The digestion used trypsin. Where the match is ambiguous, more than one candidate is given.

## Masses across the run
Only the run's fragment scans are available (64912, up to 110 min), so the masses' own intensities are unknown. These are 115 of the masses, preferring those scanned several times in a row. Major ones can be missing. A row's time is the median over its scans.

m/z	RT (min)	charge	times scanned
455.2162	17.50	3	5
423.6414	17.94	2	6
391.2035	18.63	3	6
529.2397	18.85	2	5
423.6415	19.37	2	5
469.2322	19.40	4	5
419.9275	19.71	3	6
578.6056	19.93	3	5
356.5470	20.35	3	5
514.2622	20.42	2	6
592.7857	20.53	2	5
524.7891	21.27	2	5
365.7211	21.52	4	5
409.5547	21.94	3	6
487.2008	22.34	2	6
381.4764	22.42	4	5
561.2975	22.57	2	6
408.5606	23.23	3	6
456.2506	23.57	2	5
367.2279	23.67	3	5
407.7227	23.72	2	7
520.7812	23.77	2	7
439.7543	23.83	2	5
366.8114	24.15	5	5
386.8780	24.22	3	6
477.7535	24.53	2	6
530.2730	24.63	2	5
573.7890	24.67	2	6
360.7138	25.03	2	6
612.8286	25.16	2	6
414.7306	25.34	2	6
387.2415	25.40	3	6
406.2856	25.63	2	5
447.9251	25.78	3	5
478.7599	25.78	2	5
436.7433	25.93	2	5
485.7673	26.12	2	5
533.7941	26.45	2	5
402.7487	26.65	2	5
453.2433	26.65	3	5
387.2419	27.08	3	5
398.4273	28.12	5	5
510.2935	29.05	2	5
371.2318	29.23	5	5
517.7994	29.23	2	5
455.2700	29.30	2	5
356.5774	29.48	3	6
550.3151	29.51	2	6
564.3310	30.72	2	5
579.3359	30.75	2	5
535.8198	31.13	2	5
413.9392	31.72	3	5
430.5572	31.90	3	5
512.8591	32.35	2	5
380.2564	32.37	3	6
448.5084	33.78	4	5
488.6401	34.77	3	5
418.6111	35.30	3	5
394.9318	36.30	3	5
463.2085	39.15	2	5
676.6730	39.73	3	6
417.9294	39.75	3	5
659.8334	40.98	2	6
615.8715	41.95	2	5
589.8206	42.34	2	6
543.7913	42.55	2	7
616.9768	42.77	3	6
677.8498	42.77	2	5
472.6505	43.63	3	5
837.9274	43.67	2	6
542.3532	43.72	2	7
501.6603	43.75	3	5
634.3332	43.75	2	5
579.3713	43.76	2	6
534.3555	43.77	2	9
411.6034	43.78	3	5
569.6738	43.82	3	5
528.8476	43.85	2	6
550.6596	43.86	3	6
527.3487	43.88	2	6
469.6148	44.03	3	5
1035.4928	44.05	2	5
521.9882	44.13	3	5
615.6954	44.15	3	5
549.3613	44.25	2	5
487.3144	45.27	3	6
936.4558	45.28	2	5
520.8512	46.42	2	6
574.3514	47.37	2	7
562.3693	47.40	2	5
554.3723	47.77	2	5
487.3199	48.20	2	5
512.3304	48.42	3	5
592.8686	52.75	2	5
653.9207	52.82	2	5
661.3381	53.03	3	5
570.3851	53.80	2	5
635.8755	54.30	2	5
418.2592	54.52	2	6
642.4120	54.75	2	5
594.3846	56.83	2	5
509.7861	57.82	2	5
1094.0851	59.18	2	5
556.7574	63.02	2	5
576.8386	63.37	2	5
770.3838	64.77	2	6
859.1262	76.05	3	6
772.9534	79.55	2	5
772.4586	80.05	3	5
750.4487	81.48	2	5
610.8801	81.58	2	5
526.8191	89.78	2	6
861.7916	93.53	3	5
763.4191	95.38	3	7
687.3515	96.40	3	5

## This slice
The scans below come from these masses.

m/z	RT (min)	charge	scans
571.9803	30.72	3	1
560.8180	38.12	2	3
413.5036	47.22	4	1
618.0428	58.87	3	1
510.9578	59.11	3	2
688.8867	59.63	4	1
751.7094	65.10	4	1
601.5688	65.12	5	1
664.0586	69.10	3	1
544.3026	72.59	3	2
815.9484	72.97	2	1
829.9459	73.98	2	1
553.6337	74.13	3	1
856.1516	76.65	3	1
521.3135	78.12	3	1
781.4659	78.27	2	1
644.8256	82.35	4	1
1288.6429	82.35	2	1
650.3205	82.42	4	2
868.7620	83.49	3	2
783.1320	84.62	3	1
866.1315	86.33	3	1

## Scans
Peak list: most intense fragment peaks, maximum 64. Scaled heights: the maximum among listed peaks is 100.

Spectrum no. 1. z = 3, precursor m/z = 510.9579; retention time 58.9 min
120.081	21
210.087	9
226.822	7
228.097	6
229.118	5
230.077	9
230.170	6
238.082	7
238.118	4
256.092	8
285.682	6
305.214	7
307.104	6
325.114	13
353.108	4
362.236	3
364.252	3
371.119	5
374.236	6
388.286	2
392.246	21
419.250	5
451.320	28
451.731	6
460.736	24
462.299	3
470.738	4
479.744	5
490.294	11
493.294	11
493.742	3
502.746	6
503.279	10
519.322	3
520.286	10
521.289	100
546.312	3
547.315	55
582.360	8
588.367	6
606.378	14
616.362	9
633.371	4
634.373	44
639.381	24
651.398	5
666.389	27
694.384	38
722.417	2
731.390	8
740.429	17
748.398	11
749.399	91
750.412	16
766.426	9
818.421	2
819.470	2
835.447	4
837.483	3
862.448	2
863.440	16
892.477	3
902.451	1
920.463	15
Matched peaks:
y1: 451.320
y2: 582.360
y3: 639.381
y4: 740.429
y5: 837.483
y7^2: 521.289
b1: 362.236
b3: 490.294
b4: 547.315
b5: 694.384
b7: 892.477
y4-H2O: 722.417
y5-H2O: 819.470
a3: 462.299
a4: 519.322
a5: 666.389
imm. F: 120.081
cleaved tag: 305.214
Putative peptide: [+304.2071]-GGAGFPTGMK[+304.2071] (confident)

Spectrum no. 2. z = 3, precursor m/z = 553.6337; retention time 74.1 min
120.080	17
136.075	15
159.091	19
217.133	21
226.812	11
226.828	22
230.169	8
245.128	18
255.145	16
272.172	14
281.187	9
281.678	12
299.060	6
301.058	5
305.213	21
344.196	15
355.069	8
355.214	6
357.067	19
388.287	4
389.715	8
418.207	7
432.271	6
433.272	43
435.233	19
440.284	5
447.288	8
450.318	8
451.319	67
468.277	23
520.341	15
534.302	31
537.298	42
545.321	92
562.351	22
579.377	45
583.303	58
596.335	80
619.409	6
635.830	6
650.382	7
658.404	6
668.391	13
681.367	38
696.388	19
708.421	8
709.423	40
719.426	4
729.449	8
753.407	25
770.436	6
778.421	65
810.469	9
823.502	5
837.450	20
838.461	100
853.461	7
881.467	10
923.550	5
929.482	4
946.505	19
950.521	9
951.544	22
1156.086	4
Matched peaks:
y2: 272.172
y3: 435.233
y4: 534.302
y5: 681.367
y6: 778.421
y6^2: 389.715
b1: 468.277
b2: 583.303
b3: 696.388
b4: 753.407
b5: 881.467
y2-NH3: 255.145
y3-NH3: 418.207
a1: 440.284
a3: 668.391
internal PFV: 344.196
imm. F: 120.080
imm. Y: 136.075
cleaved tag: 305.213
Putative peptide: [+304.2071]-YS[+27.9949]IGQPFVYPR (fairly confident)

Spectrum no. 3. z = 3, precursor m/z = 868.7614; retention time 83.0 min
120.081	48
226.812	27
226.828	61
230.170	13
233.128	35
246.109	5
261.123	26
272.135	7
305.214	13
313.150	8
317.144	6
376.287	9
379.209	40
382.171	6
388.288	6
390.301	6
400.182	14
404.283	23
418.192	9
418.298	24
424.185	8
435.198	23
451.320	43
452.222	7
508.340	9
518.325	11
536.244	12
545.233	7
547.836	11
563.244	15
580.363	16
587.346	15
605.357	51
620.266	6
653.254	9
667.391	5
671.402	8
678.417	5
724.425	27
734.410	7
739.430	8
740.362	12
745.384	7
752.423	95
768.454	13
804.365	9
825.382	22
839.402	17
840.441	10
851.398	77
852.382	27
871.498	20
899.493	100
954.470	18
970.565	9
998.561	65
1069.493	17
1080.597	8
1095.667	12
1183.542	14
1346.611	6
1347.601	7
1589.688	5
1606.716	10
Matched peaks:
y1: 451.320
y2: 580.363
y3: 667.391
y6: 954.470
y7: 1069.493
y8: 1183.542
y9: 1346.611
y11: 1606.716
b1: 404.283
b2: 518.325
b3: 605.357
b4: 752.423
b5: 899.493
b6: 998.561
y11-NH3: 1589.688
b3-H2O: 587.346
b4-H2O: 734.410
a1: 376.287
a5: 871.498
a6: 970.565
internal PY-CO: 233.128
internal PY: 261.123
internal PYY: 424.185
internal PYYND: 653.254
imm. F: 120.081
cleaved tag: 305.214
Putative peptide: [+304.2071]-VNSFFVPYYNDDS[+27.9949]GSEK[+304.2071] (fairly confident)

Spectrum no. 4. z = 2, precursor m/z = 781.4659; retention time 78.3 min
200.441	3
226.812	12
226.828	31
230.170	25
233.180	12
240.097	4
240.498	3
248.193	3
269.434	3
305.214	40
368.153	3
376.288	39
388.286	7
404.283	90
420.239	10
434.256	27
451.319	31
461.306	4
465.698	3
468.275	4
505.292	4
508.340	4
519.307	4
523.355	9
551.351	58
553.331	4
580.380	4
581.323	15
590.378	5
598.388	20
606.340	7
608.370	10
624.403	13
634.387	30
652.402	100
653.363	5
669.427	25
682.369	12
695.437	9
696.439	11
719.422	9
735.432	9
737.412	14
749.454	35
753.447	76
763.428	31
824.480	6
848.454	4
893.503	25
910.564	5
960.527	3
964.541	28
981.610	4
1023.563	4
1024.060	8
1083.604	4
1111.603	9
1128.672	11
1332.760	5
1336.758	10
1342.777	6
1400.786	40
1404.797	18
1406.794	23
Matched peaks:
y1: 451.319
y2: 598.388
y3: 669.427
y5: 910.564
y6: 981.610
y7: 1128.672
b1: 434.256
b2: 581.323
b5: 893.503
b6: 964.541
b7: 1111.603
y2-H2O: 580.380
y3-NH3: 652.402
a2: 553.331
cleaved tag: 305.214
Putative peptide: [+304.2071]-EFAQLAFK[+304.2071] (confident)

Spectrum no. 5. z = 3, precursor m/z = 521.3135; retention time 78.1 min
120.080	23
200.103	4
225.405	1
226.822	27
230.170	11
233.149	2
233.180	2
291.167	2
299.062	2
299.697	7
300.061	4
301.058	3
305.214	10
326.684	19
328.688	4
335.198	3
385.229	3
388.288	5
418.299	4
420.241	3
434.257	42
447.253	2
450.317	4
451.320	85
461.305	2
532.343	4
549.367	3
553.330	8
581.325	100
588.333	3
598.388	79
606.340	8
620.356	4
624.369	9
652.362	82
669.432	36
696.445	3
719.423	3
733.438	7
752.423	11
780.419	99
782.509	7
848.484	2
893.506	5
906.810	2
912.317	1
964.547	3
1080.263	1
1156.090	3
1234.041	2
The same neutral mass as scan 4, at another charge and at about the same time. Shared peaks include scan 4's b1, b2, b5, b6, y1 and y2.
Matched peaks:
y1: 451.320
y2: 598.388
y2^2: 299.697
y4: 782.509
b1: 434.257
b2: 581.325
b3: 652.362
b4: 780.419
b5: 893.506
b6: 964.547
a2: 553.330
a3: 624.369
a4: 752.423
internal AQ: 200.103
imm. F: 120.080
cleaved tag: 305.214
Putative peptide: [+304.2071]-EFAQLAFK[+304.2071] (confident)

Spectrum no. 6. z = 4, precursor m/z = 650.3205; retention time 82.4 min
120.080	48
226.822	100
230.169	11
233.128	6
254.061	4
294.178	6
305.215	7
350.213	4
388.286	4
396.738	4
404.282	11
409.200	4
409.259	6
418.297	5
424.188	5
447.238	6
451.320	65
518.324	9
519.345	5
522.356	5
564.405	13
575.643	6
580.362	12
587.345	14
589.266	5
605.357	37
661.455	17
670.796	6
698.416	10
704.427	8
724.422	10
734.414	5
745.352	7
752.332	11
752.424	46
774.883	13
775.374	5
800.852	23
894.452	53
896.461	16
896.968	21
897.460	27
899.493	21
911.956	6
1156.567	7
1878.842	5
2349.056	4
Relative to scan 3, this peptide measures about 6.01 Da lighter. The peaks in common include that scan's b1, b2, b3, b4, b5, y1 and y2.
Matched peaks:
y1: 451.320
y2: 580.362
y4: 724.422
y8^2: 589.266
y9^2: 670.796
y10^2: 752.332
y11^2: 800.852
b1: 404.282
b2: 518.324
b3: 605.357
b4: 752.424
b5: 899.493
b3-H2O: 587.345
b4-H2O: 734.414
internal PYY: 424.188
imm. F: 120.080
cleaved tag: 305.215
Putative peptide: [+304.2071]-VNSFFVPYYNDDSGSEK[+304.2071] with a sodium ion in place of a proton (+21.982 Da) (unlocalised) (fairly confident)

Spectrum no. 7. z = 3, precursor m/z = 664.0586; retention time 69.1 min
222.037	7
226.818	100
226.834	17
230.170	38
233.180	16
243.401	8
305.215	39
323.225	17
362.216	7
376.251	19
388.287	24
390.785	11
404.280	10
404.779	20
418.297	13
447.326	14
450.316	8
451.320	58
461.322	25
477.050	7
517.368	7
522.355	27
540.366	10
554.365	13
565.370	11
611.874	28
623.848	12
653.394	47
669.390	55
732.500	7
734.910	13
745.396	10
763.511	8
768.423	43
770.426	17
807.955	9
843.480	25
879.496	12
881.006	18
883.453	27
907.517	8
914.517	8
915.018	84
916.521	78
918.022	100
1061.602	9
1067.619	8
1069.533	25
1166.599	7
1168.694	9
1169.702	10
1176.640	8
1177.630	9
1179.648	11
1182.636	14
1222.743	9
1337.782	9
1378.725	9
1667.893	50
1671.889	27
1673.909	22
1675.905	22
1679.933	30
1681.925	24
Matched peaks:
y1: 451.320
y2: 522.355
y3: 653.394
y4: 768.423
y5: 883.453
y6: 1069.533
y8^2: 807.955
b1: 376.251
b2^2: 404.779
b3^2: 461.322
b4^2: 554.365
b5: 1222.743
b5^2: 611.874
b6: 1337.782
b6^2: 669.390
b7^2: 734.910
b8^2: 770.426
cleaved tag: 305.215
Putative peptide: [+304.2071]-AK[+304.2071]LWDDMAK[+304.2071] (confident)

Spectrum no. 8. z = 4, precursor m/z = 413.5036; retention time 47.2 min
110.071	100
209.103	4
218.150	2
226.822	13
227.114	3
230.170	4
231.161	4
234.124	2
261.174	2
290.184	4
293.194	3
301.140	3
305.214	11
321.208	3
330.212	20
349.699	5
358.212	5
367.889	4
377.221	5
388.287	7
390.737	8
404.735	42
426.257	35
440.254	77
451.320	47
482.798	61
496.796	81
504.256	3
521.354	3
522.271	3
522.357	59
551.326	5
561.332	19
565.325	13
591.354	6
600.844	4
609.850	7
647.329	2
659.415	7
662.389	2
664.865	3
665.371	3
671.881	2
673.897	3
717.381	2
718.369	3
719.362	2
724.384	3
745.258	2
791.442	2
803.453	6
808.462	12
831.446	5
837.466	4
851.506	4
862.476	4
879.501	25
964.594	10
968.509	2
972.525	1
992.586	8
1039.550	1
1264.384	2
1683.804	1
Matched peaks:
y1: 451.320
y2: 522.357
y3: 659.415
y3^2: 330.212
b1^2: 231.161
b4: 808.462
b4^2: 404.735
b5: 879.501
b5^2: 440.254
b6: 992.586
b6^2: 496.796
b7^2: 565.325
b7^3: 377.221
b8^2: 600.844
b2-NH3: 591.354
b3-NH3: 662.389
b4-NH3: 791.442
b5-NH3: 862.476
a5: 851.506
a6: 964.594
internal HA: 209.103
imm. H: 110.071
cleaved tag: 305.214
Putative peptide: [+304.2071]-RFAEAIHAK[+304.2071] (confident)

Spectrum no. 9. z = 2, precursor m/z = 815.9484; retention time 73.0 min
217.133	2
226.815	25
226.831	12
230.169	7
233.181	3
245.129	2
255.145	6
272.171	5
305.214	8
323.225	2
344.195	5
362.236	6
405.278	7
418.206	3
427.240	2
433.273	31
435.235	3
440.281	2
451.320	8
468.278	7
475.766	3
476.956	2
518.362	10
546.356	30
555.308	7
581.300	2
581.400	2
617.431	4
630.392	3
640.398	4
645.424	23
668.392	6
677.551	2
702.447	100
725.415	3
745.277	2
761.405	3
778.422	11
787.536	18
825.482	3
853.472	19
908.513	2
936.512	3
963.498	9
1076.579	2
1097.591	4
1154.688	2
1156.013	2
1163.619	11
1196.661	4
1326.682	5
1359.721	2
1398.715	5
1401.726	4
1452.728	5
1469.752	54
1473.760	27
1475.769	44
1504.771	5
Compared with scan 2, this peptide measures about 28.00 Da lighter. The peaks in common include scan 2's b1, y2, y3 and y6. Shifted by that mass: scan 2's b2 to 555.308, b3 to 668.392, b4 to 725.415, b5 to 853.472.
Matched peaks:
y2: 272.171
y3: 435.235
y6: 778.422
y8: 963.498
y9: 1076.579
y10: 1163.619
b1: 468.278
b2: 555.308
b3: 668.392
b4: 725.415
b5: 853.472
b7: 1097.591
b8: 1196.661
b9: 1359.721
y2-NH3: 255.145
y3-NH3: 418.206
a1: 440.281
a3: 640.398
a5: 825.482
cleaved tag: 305.214
Putative peptide: [+304.2071]-YSIGQPFVYPR (confident)

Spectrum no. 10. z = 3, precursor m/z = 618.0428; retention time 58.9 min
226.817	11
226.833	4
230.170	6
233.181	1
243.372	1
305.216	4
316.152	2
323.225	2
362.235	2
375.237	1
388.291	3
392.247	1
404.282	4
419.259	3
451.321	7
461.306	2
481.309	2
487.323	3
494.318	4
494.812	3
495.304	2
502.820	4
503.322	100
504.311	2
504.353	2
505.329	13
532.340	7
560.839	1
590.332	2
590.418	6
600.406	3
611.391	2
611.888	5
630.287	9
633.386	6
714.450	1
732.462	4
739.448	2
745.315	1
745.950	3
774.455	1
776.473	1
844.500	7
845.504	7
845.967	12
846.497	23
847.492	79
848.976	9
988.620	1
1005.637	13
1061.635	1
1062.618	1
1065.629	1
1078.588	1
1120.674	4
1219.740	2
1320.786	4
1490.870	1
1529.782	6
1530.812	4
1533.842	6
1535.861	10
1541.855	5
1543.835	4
Matched peaks:
y3: 375.237
y6: 1005.637
y6^2: 503.322
y7: 1120.674
y7^2: 560.839
y8: 1219.740
y9: 1320.786
y11: 1490.870
y11^2: 745.950
b1: 362.235
b2: 419.259
b3: 532.340
b4: 633.386
b5: 732.462
b6: 847.492
b9^2: 739.448
y6-NH3: 988.620
y6-H2O^2: 494.318
y6-NH3^2: 494.812
b5-H2O: 714.450
a3: 504.353
internal TVD: 316.152
cleaved tag: 305.216
Putative peptide: [+304.2071]-GGITVDPTK[+304.2071]LSR (confident)

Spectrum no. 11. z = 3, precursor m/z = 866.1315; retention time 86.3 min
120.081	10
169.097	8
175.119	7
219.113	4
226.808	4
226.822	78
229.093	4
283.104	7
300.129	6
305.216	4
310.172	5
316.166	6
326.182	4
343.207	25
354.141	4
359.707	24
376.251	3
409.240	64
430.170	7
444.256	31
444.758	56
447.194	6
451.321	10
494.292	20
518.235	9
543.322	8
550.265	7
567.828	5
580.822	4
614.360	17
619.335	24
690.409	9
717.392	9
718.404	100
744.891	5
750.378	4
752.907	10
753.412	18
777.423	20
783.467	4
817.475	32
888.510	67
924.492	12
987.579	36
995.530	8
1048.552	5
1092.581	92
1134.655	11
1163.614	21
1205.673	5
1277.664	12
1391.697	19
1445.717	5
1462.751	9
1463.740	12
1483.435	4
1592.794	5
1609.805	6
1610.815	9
Matched peaks:
y1: 175.119
y3: 343.207
y4: 444.256
y5: 543.322
y6: 614.360
y7: 777.423
y8: 924.492
y9: 995.530
y10: 1092.581
y11: 1163.614
y12: 1277.664
y13: 1391.697
y14: 1462.751
y15: 1609.805
b1: 376.251
b4: 619.335
b5: 718.404
b6: 817.475
b7: 888.510
b8: 987.579
b9: 1134.655
b10: 1205.673
y3-NH3: 326.182
y14-NH3: 1445.717
y15-NH3: 1592.794
a5: 690.409
internal AP: 169.097
internal FA: 219.113
internal NN: 229.093
internal ANN: 300.129
internal PAF: 316.166
internal FANN: 447.194
internal PAFYA: 550.265
imm. F: 120.081
cleaved tag: 305.216
y15 13C: 1610.815
Putative peptide: [+304.2071]-AEGGVVAVFANNAPAFYAVTPAR (confident)

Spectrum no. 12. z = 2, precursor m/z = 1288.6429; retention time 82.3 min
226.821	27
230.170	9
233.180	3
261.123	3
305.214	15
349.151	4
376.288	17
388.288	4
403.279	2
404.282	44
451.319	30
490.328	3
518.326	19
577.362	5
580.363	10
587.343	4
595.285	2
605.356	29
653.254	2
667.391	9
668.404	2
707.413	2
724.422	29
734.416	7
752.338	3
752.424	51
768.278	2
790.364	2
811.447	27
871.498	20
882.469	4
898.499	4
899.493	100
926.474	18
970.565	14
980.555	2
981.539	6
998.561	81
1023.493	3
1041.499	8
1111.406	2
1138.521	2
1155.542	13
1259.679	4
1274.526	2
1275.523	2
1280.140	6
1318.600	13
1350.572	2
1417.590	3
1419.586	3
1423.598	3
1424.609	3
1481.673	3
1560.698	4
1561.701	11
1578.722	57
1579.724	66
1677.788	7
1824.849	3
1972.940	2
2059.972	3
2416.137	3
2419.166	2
Relative to scan 6, this peptide measures about 21.98 Da lighter. The peaks in common include scan 6's b1, b2, b3, b4, b5, y1 and y2.
Matched peaks:
y1: 451.319
y2: 580.363
y3: 667.391
y5: 811.447
y6: 926.474
y7: 1041.499
y8: 1155.542
y9: 1318.600
y10: 1481.673
y11: 1578.722
y12: 1677.788
y13: 1824.849
b1: 404.282
b2: 518.326
b3: 605.356
b4: 752.424
b5: 899.493
b6: 998.561
y7-H2O: 1023.493
y8-NH3: 1138.521
y11-H2O: 1560.698
y11-NH3: 1561.701
b3-H2O: 587.343
b4-H2O: 734.416
b5-NH3: 882.469
b6-H2O: 980.555
b6-NH3: 981.539
a1: 376.288
a2: 490.328
a3: 577.362
a5: 871.498
a6: 970.565
internal PY: 261.123
internal NSF: 349.151
internal PYYND: 653.254
internal PYYNDD: 768.278
cleaved tag: 305.214
y11 13C: 1579.724
Putative peptide: [+304.2071]-VNSFFVPYYNDDSGSEK[+304.2071] (confident)

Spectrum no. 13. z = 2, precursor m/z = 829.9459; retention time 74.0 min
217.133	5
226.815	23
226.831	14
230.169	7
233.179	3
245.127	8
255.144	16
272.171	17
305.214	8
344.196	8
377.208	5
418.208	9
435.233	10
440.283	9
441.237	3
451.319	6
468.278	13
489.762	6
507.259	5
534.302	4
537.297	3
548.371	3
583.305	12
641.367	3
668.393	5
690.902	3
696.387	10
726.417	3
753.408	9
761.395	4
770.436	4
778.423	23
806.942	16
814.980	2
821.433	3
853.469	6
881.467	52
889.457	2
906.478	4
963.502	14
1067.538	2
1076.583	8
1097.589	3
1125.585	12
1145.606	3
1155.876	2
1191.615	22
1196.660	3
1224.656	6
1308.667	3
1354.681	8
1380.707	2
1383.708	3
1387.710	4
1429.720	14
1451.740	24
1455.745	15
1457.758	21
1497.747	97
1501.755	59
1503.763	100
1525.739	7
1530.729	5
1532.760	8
Same neutral mass as scan 2, in a different charge state and at about the same time. Shared peaks include that scan's b2, b3, b4, b5, y2, y3, y4 and y6.
Matched peaks:
y2: 272.171
y3: 435.233
y4: 534.302
y6: 778.423
y7: 906.478
y8: 963.502
y9: 1076.583
y10: 1191.615
b1: 468.278
b2: 583.305
b3: 696.387
b4: 753.408
b5: 881.467
b7: 1125.585
b8: 1224.656
b9: 1387.710
y2-NH3: 255.144
y3-NH3: 418.208
y6-NH3: 761.395
y7-NH3: 889.457
a1: 440.283
a3: 668.393
a5: 853.469
a7: 1097.589
a8: 1196.660
precursor-NH3^2: 821.433
internal PFV: 344.196
internal PFVY: 507.259
cleaved tag: 305.214
Putative peptide: [+304.2071]-YS[+27.9949]IGQPFVYPR (fairly confident)

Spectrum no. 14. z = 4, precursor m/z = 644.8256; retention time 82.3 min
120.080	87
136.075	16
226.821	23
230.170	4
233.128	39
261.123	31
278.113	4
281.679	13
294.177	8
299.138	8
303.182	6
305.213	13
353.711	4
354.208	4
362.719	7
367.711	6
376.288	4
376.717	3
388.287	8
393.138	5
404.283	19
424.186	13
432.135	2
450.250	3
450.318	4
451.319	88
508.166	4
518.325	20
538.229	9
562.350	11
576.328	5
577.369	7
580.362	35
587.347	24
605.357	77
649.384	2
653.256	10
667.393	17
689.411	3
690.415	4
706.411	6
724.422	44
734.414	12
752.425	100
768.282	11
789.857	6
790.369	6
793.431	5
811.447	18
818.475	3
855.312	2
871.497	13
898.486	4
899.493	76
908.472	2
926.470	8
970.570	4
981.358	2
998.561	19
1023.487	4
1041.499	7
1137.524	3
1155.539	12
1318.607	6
The same neutral mass as scan 12, at another charge and at about the same time. Shared peaks include that scan's y1, y2, y3, y5, y6, y7, y8 and y9.
Matched peaks:
y1: 451.319
y2: 580.362
y3: 667.393
y4: 724.422
y5: 811.447
y6: 926.470
y7: 1041.499
y8: 1155.539
y9: 1318.607
y11^2: 789.857
b1: 404.283
b2: 518.325
b3: 605.357
b4: 752.425
b5: 899.493
b6: 998.561
y2-H2O: 562.350
y2-H2O^2: 281.679
y3-H2O: 649.384
y5-H2O: 793.431
y7-H2O: 1023.487
y8-H2O: 1137.524
b3-H2O: 587.347
b4-H2O: 734.414
a1: 376.288
a5: 871.497
a6: 970.570
internal PY-CO: 233.128
internal PY: 261.123
internal YN: 278.113
internal YND: 393.138
internal PYY: 424.186
internal NDDS: 432.135
internal YNDD: 508.166
internal PYYN: 538.229
internal PYYND: 653.256
internal PYYNDD: 768.282
imm. F: 120.080
imm. Y: 136.075
cleaved tag: 305.213
Putative peptide: [+304.2071]-VNSFFVPYYNDDSGSEK[+304.2071] (confident)

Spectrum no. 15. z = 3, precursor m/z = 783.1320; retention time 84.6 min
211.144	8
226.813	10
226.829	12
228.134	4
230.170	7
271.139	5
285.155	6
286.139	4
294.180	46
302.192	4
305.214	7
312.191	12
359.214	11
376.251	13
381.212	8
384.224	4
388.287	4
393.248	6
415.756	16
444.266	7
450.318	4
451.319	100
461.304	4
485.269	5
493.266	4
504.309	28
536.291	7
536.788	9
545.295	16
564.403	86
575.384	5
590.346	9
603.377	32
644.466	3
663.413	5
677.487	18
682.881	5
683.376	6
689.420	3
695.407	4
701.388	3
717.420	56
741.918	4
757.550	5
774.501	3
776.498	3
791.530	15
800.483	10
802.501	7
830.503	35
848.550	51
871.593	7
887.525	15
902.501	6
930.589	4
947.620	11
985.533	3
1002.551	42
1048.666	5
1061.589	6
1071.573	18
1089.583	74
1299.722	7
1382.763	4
Matched peaks:
y1: 451.319
y2: 564.403
y3: 677.487
y4: 791.530
y5: 848.550
y6: 947.620
y7: 1048.666
b1: 376.251
b2: 504.309
b3: 603.377
b4: 717.420
b5: 830.503
b6: 887.525
b7: 1002.551
b8: 1089.583
b10: 1299.722
y4-NH3: 774.501
y6-NH3: 930.589
b7-NH3: 985.533
b8-H2O: 1071.573
b11-H2O: 1382.763
a3: 575.384
a8: 1061.589
internal PL: 211.144
internal QV: 228.134
internal VGN: 271.139
internal NLG: 285.155
internal LGD: 286.139
internal PLT-H2O: 294.180
internal PLT: 312.191
internal VNLG: 384.224
cleaved tag: 305.214
Putative peptide: [+304.2071]-AQVNLGDSPLTVGNLIK[+304.2071] (confident)

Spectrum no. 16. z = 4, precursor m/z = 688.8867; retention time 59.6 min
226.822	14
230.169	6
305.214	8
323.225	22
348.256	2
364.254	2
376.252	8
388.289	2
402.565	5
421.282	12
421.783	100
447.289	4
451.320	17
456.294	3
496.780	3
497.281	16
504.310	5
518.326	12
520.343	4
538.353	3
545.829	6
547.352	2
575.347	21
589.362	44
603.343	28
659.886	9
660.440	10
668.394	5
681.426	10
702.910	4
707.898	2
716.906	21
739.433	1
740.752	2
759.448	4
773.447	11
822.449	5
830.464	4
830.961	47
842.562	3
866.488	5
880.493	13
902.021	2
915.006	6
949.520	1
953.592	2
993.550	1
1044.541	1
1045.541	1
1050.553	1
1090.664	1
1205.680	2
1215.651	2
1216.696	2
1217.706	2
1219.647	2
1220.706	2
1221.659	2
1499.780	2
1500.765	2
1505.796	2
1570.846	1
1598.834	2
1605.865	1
Matched peaks:
b8: 1205.680
b8^2: 603.343
b9^2: 659.886
b10^2: 716.906
b11^2: 773.447
b12^2: 830.961
b10-H2O^2: 707.898
b12-NH3^2: 822.449
a1: 348.256
Putative peptide: [+304.2071]-AREAFQVVLNLDPDN[+0.9840]ELAK[+304.2071] via the M+1 peak (doubtful); alternatively [+304.2071]-AREAFQVVLNLDPDNELAK[+304.2071] via the M+2 peak (doubtful)

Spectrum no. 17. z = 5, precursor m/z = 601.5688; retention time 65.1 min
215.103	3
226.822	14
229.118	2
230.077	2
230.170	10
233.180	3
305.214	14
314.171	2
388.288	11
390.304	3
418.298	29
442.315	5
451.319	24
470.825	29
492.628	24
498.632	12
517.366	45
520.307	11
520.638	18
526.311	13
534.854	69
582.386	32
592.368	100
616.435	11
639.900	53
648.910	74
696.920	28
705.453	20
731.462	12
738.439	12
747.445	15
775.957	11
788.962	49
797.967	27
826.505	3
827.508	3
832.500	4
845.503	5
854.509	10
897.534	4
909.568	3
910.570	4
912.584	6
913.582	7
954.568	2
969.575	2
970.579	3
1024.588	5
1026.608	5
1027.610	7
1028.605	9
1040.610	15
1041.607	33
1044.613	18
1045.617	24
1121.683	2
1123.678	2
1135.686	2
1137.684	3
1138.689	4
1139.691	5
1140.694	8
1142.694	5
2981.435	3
Matched peaks:
y1: 451.319
y2^2: 442.315
y3^2: 470.825
y5^2: 534.854
y6^2: 592.368
y7^2: 648.910
y8^2: 705.453
b1: 418.298
b2: 517.366
b3: 616.435
b4: 731.462
b5^2: 582.386
b6^2: 639.900
b7^2: 696.920
b8^2: 747.445
b9^2: 797.967
b10^2: 854.509
b8-H2O^2: 738.439
b9-H2O^2: 788.962
b10-H2O^2: 845.503
a1: 390.304
internal VD: 215.103
internal ID: 229.118
internal DN: 230.077
internal VVD: 314.171
cleaved tag: 305.214
Putative peptide: [+304.2071]-IVVDK[+304.2071]DNTTIIDGAGK[+304.2071]K[+304.2071] (confident)

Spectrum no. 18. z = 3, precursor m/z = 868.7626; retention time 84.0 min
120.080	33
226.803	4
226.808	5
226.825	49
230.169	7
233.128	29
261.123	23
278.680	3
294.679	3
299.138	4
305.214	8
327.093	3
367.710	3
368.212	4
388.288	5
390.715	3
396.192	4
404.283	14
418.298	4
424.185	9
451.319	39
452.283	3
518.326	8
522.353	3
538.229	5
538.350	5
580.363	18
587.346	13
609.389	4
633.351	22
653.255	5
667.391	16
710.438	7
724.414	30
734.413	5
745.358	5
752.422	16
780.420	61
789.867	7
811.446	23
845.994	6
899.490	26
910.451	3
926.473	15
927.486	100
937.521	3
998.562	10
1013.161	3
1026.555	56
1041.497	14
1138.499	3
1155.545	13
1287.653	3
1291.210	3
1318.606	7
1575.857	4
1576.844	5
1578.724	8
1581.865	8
The same precursor as scan 3. A modification may sit on another residue here, which would move the fragments between the two sites. Recurring here: that scan's b1, b2, y1, y2 and y3.
Matched peaks:
y1: 451.319
y2: 580.363
y3: 667.391
y4: 724.414
y5: 811.446
y6: 926.473
y7: 1041.497
y8: 1155.545
y9: 1318.606
y11: 1578.724
y11^2: 789.867
b1: 404.283
b2: 518.326
b3: 633.351
b4: 780.420
b5: 927.486
b6: 1026.555
a4: 752.422
a5: 899.490
a6: 998.562
internal PY-CO: 233.128
internal PY: 261.123
internal PYY: 424.185
internal PYYN: 538.229
internal PYYND: 653.255
imm. F: 120.080
cleaved tag: 305.214
Putative peptide: [+304.2071]-VNS[+27.9949]FFVPYYNDDSGSEK[+304.2071] (fairly confident)

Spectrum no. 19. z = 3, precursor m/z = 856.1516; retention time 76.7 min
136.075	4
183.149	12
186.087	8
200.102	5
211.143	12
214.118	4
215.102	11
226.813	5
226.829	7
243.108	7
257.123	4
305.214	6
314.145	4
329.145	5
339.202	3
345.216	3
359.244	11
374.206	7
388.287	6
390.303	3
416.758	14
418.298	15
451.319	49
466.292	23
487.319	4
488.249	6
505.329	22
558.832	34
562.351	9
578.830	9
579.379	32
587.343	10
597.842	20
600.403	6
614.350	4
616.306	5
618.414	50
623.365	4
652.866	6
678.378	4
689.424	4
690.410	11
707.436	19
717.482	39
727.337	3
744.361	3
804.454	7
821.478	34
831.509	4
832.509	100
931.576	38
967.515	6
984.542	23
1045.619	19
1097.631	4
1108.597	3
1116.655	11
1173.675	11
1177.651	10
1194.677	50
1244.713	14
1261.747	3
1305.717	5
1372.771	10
Matched peaks:
y1: 451.319
y2: 579.379
y3: 707.436
y4: 821.478
y5: 984.542
y6: 1097.631
y7: 1194.677
y7^2: 597.842
b1: 418.298
b2: 505.329
b3: 618.414
b4: 717.482
b5: 832.509
b6: 931.576
b7: 1045.619
b8: 1116.655
b9: 1173.675
b10: 1244.713
b11: 1372.771
y2-NH3: 562.351
y3-H2O: 689.424
y3-NH3: 690.410
y4-NH3: 804.454
y5-NH3: 967.515
y7-NH3: 1177.651
y8-NH3: 1305.717
b2-H2O: 487.319
b3-H2O: 600.403
a1: 390.303
internal PL-CO: 183.149
internal NA: 186.087
internal AQ: 200.102
internal PL: 211.143
internal VN: 214.118
internal VD: 215.102
internal NQ: 243.108
internal QQ: 257.123
internal NAGA: 314.145
internal DVN: 329.145
internal QPL: 339.202
internal PLY: 374.206
internal PLYN: 488.249
internal PLYNQ: 616.306
imm. Y: 136.075
cleaved tag: 305.214
Putative peptide: [+304.2071]-LSIVDVNAGAQPLYNQQK[+304.2071] (confident)

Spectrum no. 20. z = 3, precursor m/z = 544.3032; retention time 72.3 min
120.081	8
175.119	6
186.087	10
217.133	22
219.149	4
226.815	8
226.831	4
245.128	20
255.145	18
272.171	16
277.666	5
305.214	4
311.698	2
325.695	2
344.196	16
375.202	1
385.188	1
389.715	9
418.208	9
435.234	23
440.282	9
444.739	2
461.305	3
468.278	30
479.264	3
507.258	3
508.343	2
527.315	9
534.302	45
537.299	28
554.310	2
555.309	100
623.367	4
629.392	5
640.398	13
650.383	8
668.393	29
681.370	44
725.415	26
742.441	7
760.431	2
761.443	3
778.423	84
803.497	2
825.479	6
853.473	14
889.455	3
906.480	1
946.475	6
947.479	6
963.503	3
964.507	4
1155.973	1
Same neutral mass as scan 9, in a different charge state. Shared peaks include that scan's b2, b3, b4, b5, y2, y3, y6 and y8.
Matched peaks:
y1: 175.119
y2: 272.171
y3: 435.234
y4: 534.302
y5: 681.370
y6: 778.423
y6^2: 389.715
y7: 906.480
y8: 963.503
b1: 468.278
b2: 555.309
b3: 668.393
b4: 725.415
b5: 853.473
y2-NH3: 255.145
y3-NH3: 418.208
y7-NH3: 889.455
y8-NH3: 946.475
b2-H2O: 537.299
b3-H2O: 650.383
a1: 440.282
a2: 527.315
a3: 640.398
a5: 825.479
internal GQ: 186.087
internal PF-CO: 217.133
internal PF: 245.128
internal PFV: 344.196
internal PFVY: 507.258
imm. F: 120.081
cleaved tag: 305.214
y8-NH3 13C: 947.479
y8 13C: 964.507
Putative peptide: [+304.2071]-YSIGQPFVYPR (confident)

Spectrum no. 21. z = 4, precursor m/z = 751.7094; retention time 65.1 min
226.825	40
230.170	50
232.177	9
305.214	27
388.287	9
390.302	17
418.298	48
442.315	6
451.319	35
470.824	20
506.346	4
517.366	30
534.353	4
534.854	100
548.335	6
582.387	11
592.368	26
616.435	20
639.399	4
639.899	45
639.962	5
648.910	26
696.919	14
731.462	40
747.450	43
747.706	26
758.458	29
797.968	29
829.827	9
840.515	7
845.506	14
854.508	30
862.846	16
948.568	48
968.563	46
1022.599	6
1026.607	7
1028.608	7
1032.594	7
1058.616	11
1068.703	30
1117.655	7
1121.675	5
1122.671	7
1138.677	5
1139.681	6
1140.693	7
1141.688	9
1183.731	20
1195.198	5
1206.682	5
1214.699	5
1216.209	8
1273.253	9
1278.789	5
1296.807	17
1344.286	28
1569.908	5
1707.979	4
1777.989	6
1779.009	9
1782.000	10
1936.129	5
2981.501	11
The same neutral mass as scan 17, in a different charge state and at about the same time. Recurring here: that scan's b9^2, b10^2, y1, y2^2, y3^2, y5^2, y6^2 and y7^2.
Matched peaks:
y1: 451.319
y2^2: 442.315
y3^2: 470.824
y4^2: 506.346
y5: 1068.703
y5^2: 534.854
y6: 1183.731
y6^2: 592.368
y7: 1296.807
y7^2: 648.910
y13^3: 758.458
y15^3: 829.827
y16^3: 862.846
b1: 418.298
b2: 517.366
b3: 616.435
b4: 731.462
b5^2: 582.387
b6: 1278.789
b6^2: 639.899
b7^2: 696.919
b8^2: 747.450
b9^2: 797.968
b10^2: 854.508
b12: 1936.129
b12^2: 968.563
b14^2: 1032.594
b10-H2O^2: 845.506
a1: 390.302
internal DK[+304.2071]: 548.335
cleaved tag: 305.214
Putative peptide: [+304.2071]-IVVDK[+304.2071]DNTTIIDGAGK[+304.2071]K[+304.2071] (confident)

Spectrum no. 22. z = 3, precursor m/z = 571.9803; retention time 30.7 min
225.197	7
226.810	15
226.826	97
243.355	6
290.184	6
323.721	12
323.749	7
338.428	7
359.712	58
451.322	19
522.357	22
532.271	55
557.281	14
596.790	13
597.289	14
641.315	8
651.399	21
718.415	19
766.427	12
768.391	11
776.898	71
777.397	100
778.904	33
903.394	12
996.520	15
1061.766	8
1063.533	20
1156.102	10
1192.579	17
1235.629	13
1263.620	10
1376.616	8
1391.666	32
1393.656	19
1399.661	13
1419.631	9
Matched peaks:
y1: 451.322
y2: 522.357
y3: 651.399
y4: 766.427
y6: 996.520
b4: 718.415
b4^2: 359.712
b7: 1063.533
b7^2: 532.271
b8: 1192.579
b8^2: 596.790
b9: 1263.620
b8^2 13C: 597.289
Putative peptide: [+304.2071]-RAADTEDEAK[+304.2071] (confident)

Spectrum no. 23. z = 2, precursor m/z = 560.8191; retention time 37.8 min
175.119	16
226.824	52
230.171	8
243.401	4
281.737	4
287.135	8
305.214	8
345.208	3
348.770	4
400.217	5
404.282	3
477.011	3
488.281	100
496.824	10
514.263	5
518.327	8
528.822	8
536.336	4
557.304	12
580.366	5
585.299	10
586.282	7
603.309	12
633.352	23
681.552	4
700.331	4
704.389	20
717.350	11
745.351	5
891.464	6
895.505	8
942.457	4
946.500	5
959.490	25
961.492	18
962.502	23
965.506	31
Matched peaks:
y1: 175.119
y4: 488.281
y5: 603.309
y6: 717.350
b1: 404.282
b2: 518.327
b3: 633.352
b4: 704.389
y2-NH3: 287.135
y3-NH3: 400.217
y5-H2O: 585.299
y5-NH3: 586.282
y6-NH3: 700.331
cleaved tag: 305.214
Putative peptide: [+304.2071]-VNN[+0.9840]AIER (confident)

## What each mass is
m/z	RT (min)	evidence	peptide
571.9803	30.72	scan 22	[+304.2071]-RAADTEDEAK[+304.2071]
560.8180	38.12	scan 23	[+304.2071]-VNN[+0.9840]AIER
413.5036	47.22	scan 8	[+304.2071]-RFAEAIHAK[+304.2071]
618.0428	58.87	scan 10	[+304.2071]-GGITVDPTK[+304.2071]LSR
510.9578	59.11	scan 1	[+304.2071]-GGAGFPTGMK[+304.2071]
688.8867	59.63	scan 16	[+304.2071]-AREAFQVVLNLDPDN[+0.9840]ELAK[+304.2071] via the M+1 peak (only a guess)
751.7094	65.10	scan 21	[+304.2071]-IVVDK[+304.2071]DNTTIIDGAGK[+304.2071]K[+304.2071]
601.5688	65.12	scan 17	[+304.2071]-IVVDK[+304.2071]DNTTIIDGAGK[+304.2071]K[+304.2071]
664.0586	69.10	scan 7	[+304.2071]-AK[+304.2071]LWDDMAK[+304.2071]
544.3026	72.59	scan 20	[+304.2071]-YSIGQPFVYPR
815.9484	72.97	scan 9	[+304.2071]-YSIGQPFVYPR
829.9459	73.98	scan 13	[+304.2071]-YS[+27.9949]IGQPFVYPR
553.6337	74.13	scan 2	[+304.2071]-YS[+27.9949]IGQPFVYPR
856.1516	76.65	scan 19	[+304.2071]-LSIVDVNAGAQPLYNQQK[+304.2071]
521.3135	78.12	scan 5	[+304.2071]-EFAQLAFK[+304.2071]
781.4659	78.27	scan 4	[+304.2071]-EFAQLAFK[+304.2071]
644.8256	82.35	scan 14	[+304.2071]-VNSFFVPYYNDDSGSEK[+304.2071]
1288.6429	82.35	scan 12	[+304.2071]-VNSFFVPYYNDDSGSEK[+304.2071]
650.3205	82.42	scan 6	[+304.2071]-VNSFFVPYYNDDSGSEK[+304.2071] plus a sodium ion in place of a proton (+21.982 Da), site not determined
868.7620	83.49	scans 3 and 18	[+304.2071]-VNS[+27.9949]FFVPYYNDDSGSEK[+304.2071]
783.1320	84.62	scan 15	[+304.2071]-AQVNLGDSPLTVGNLIK[+304.2071]
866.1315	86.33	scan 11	[+304.2071]-AEGGVVAVFANNAPAFYAVTPAR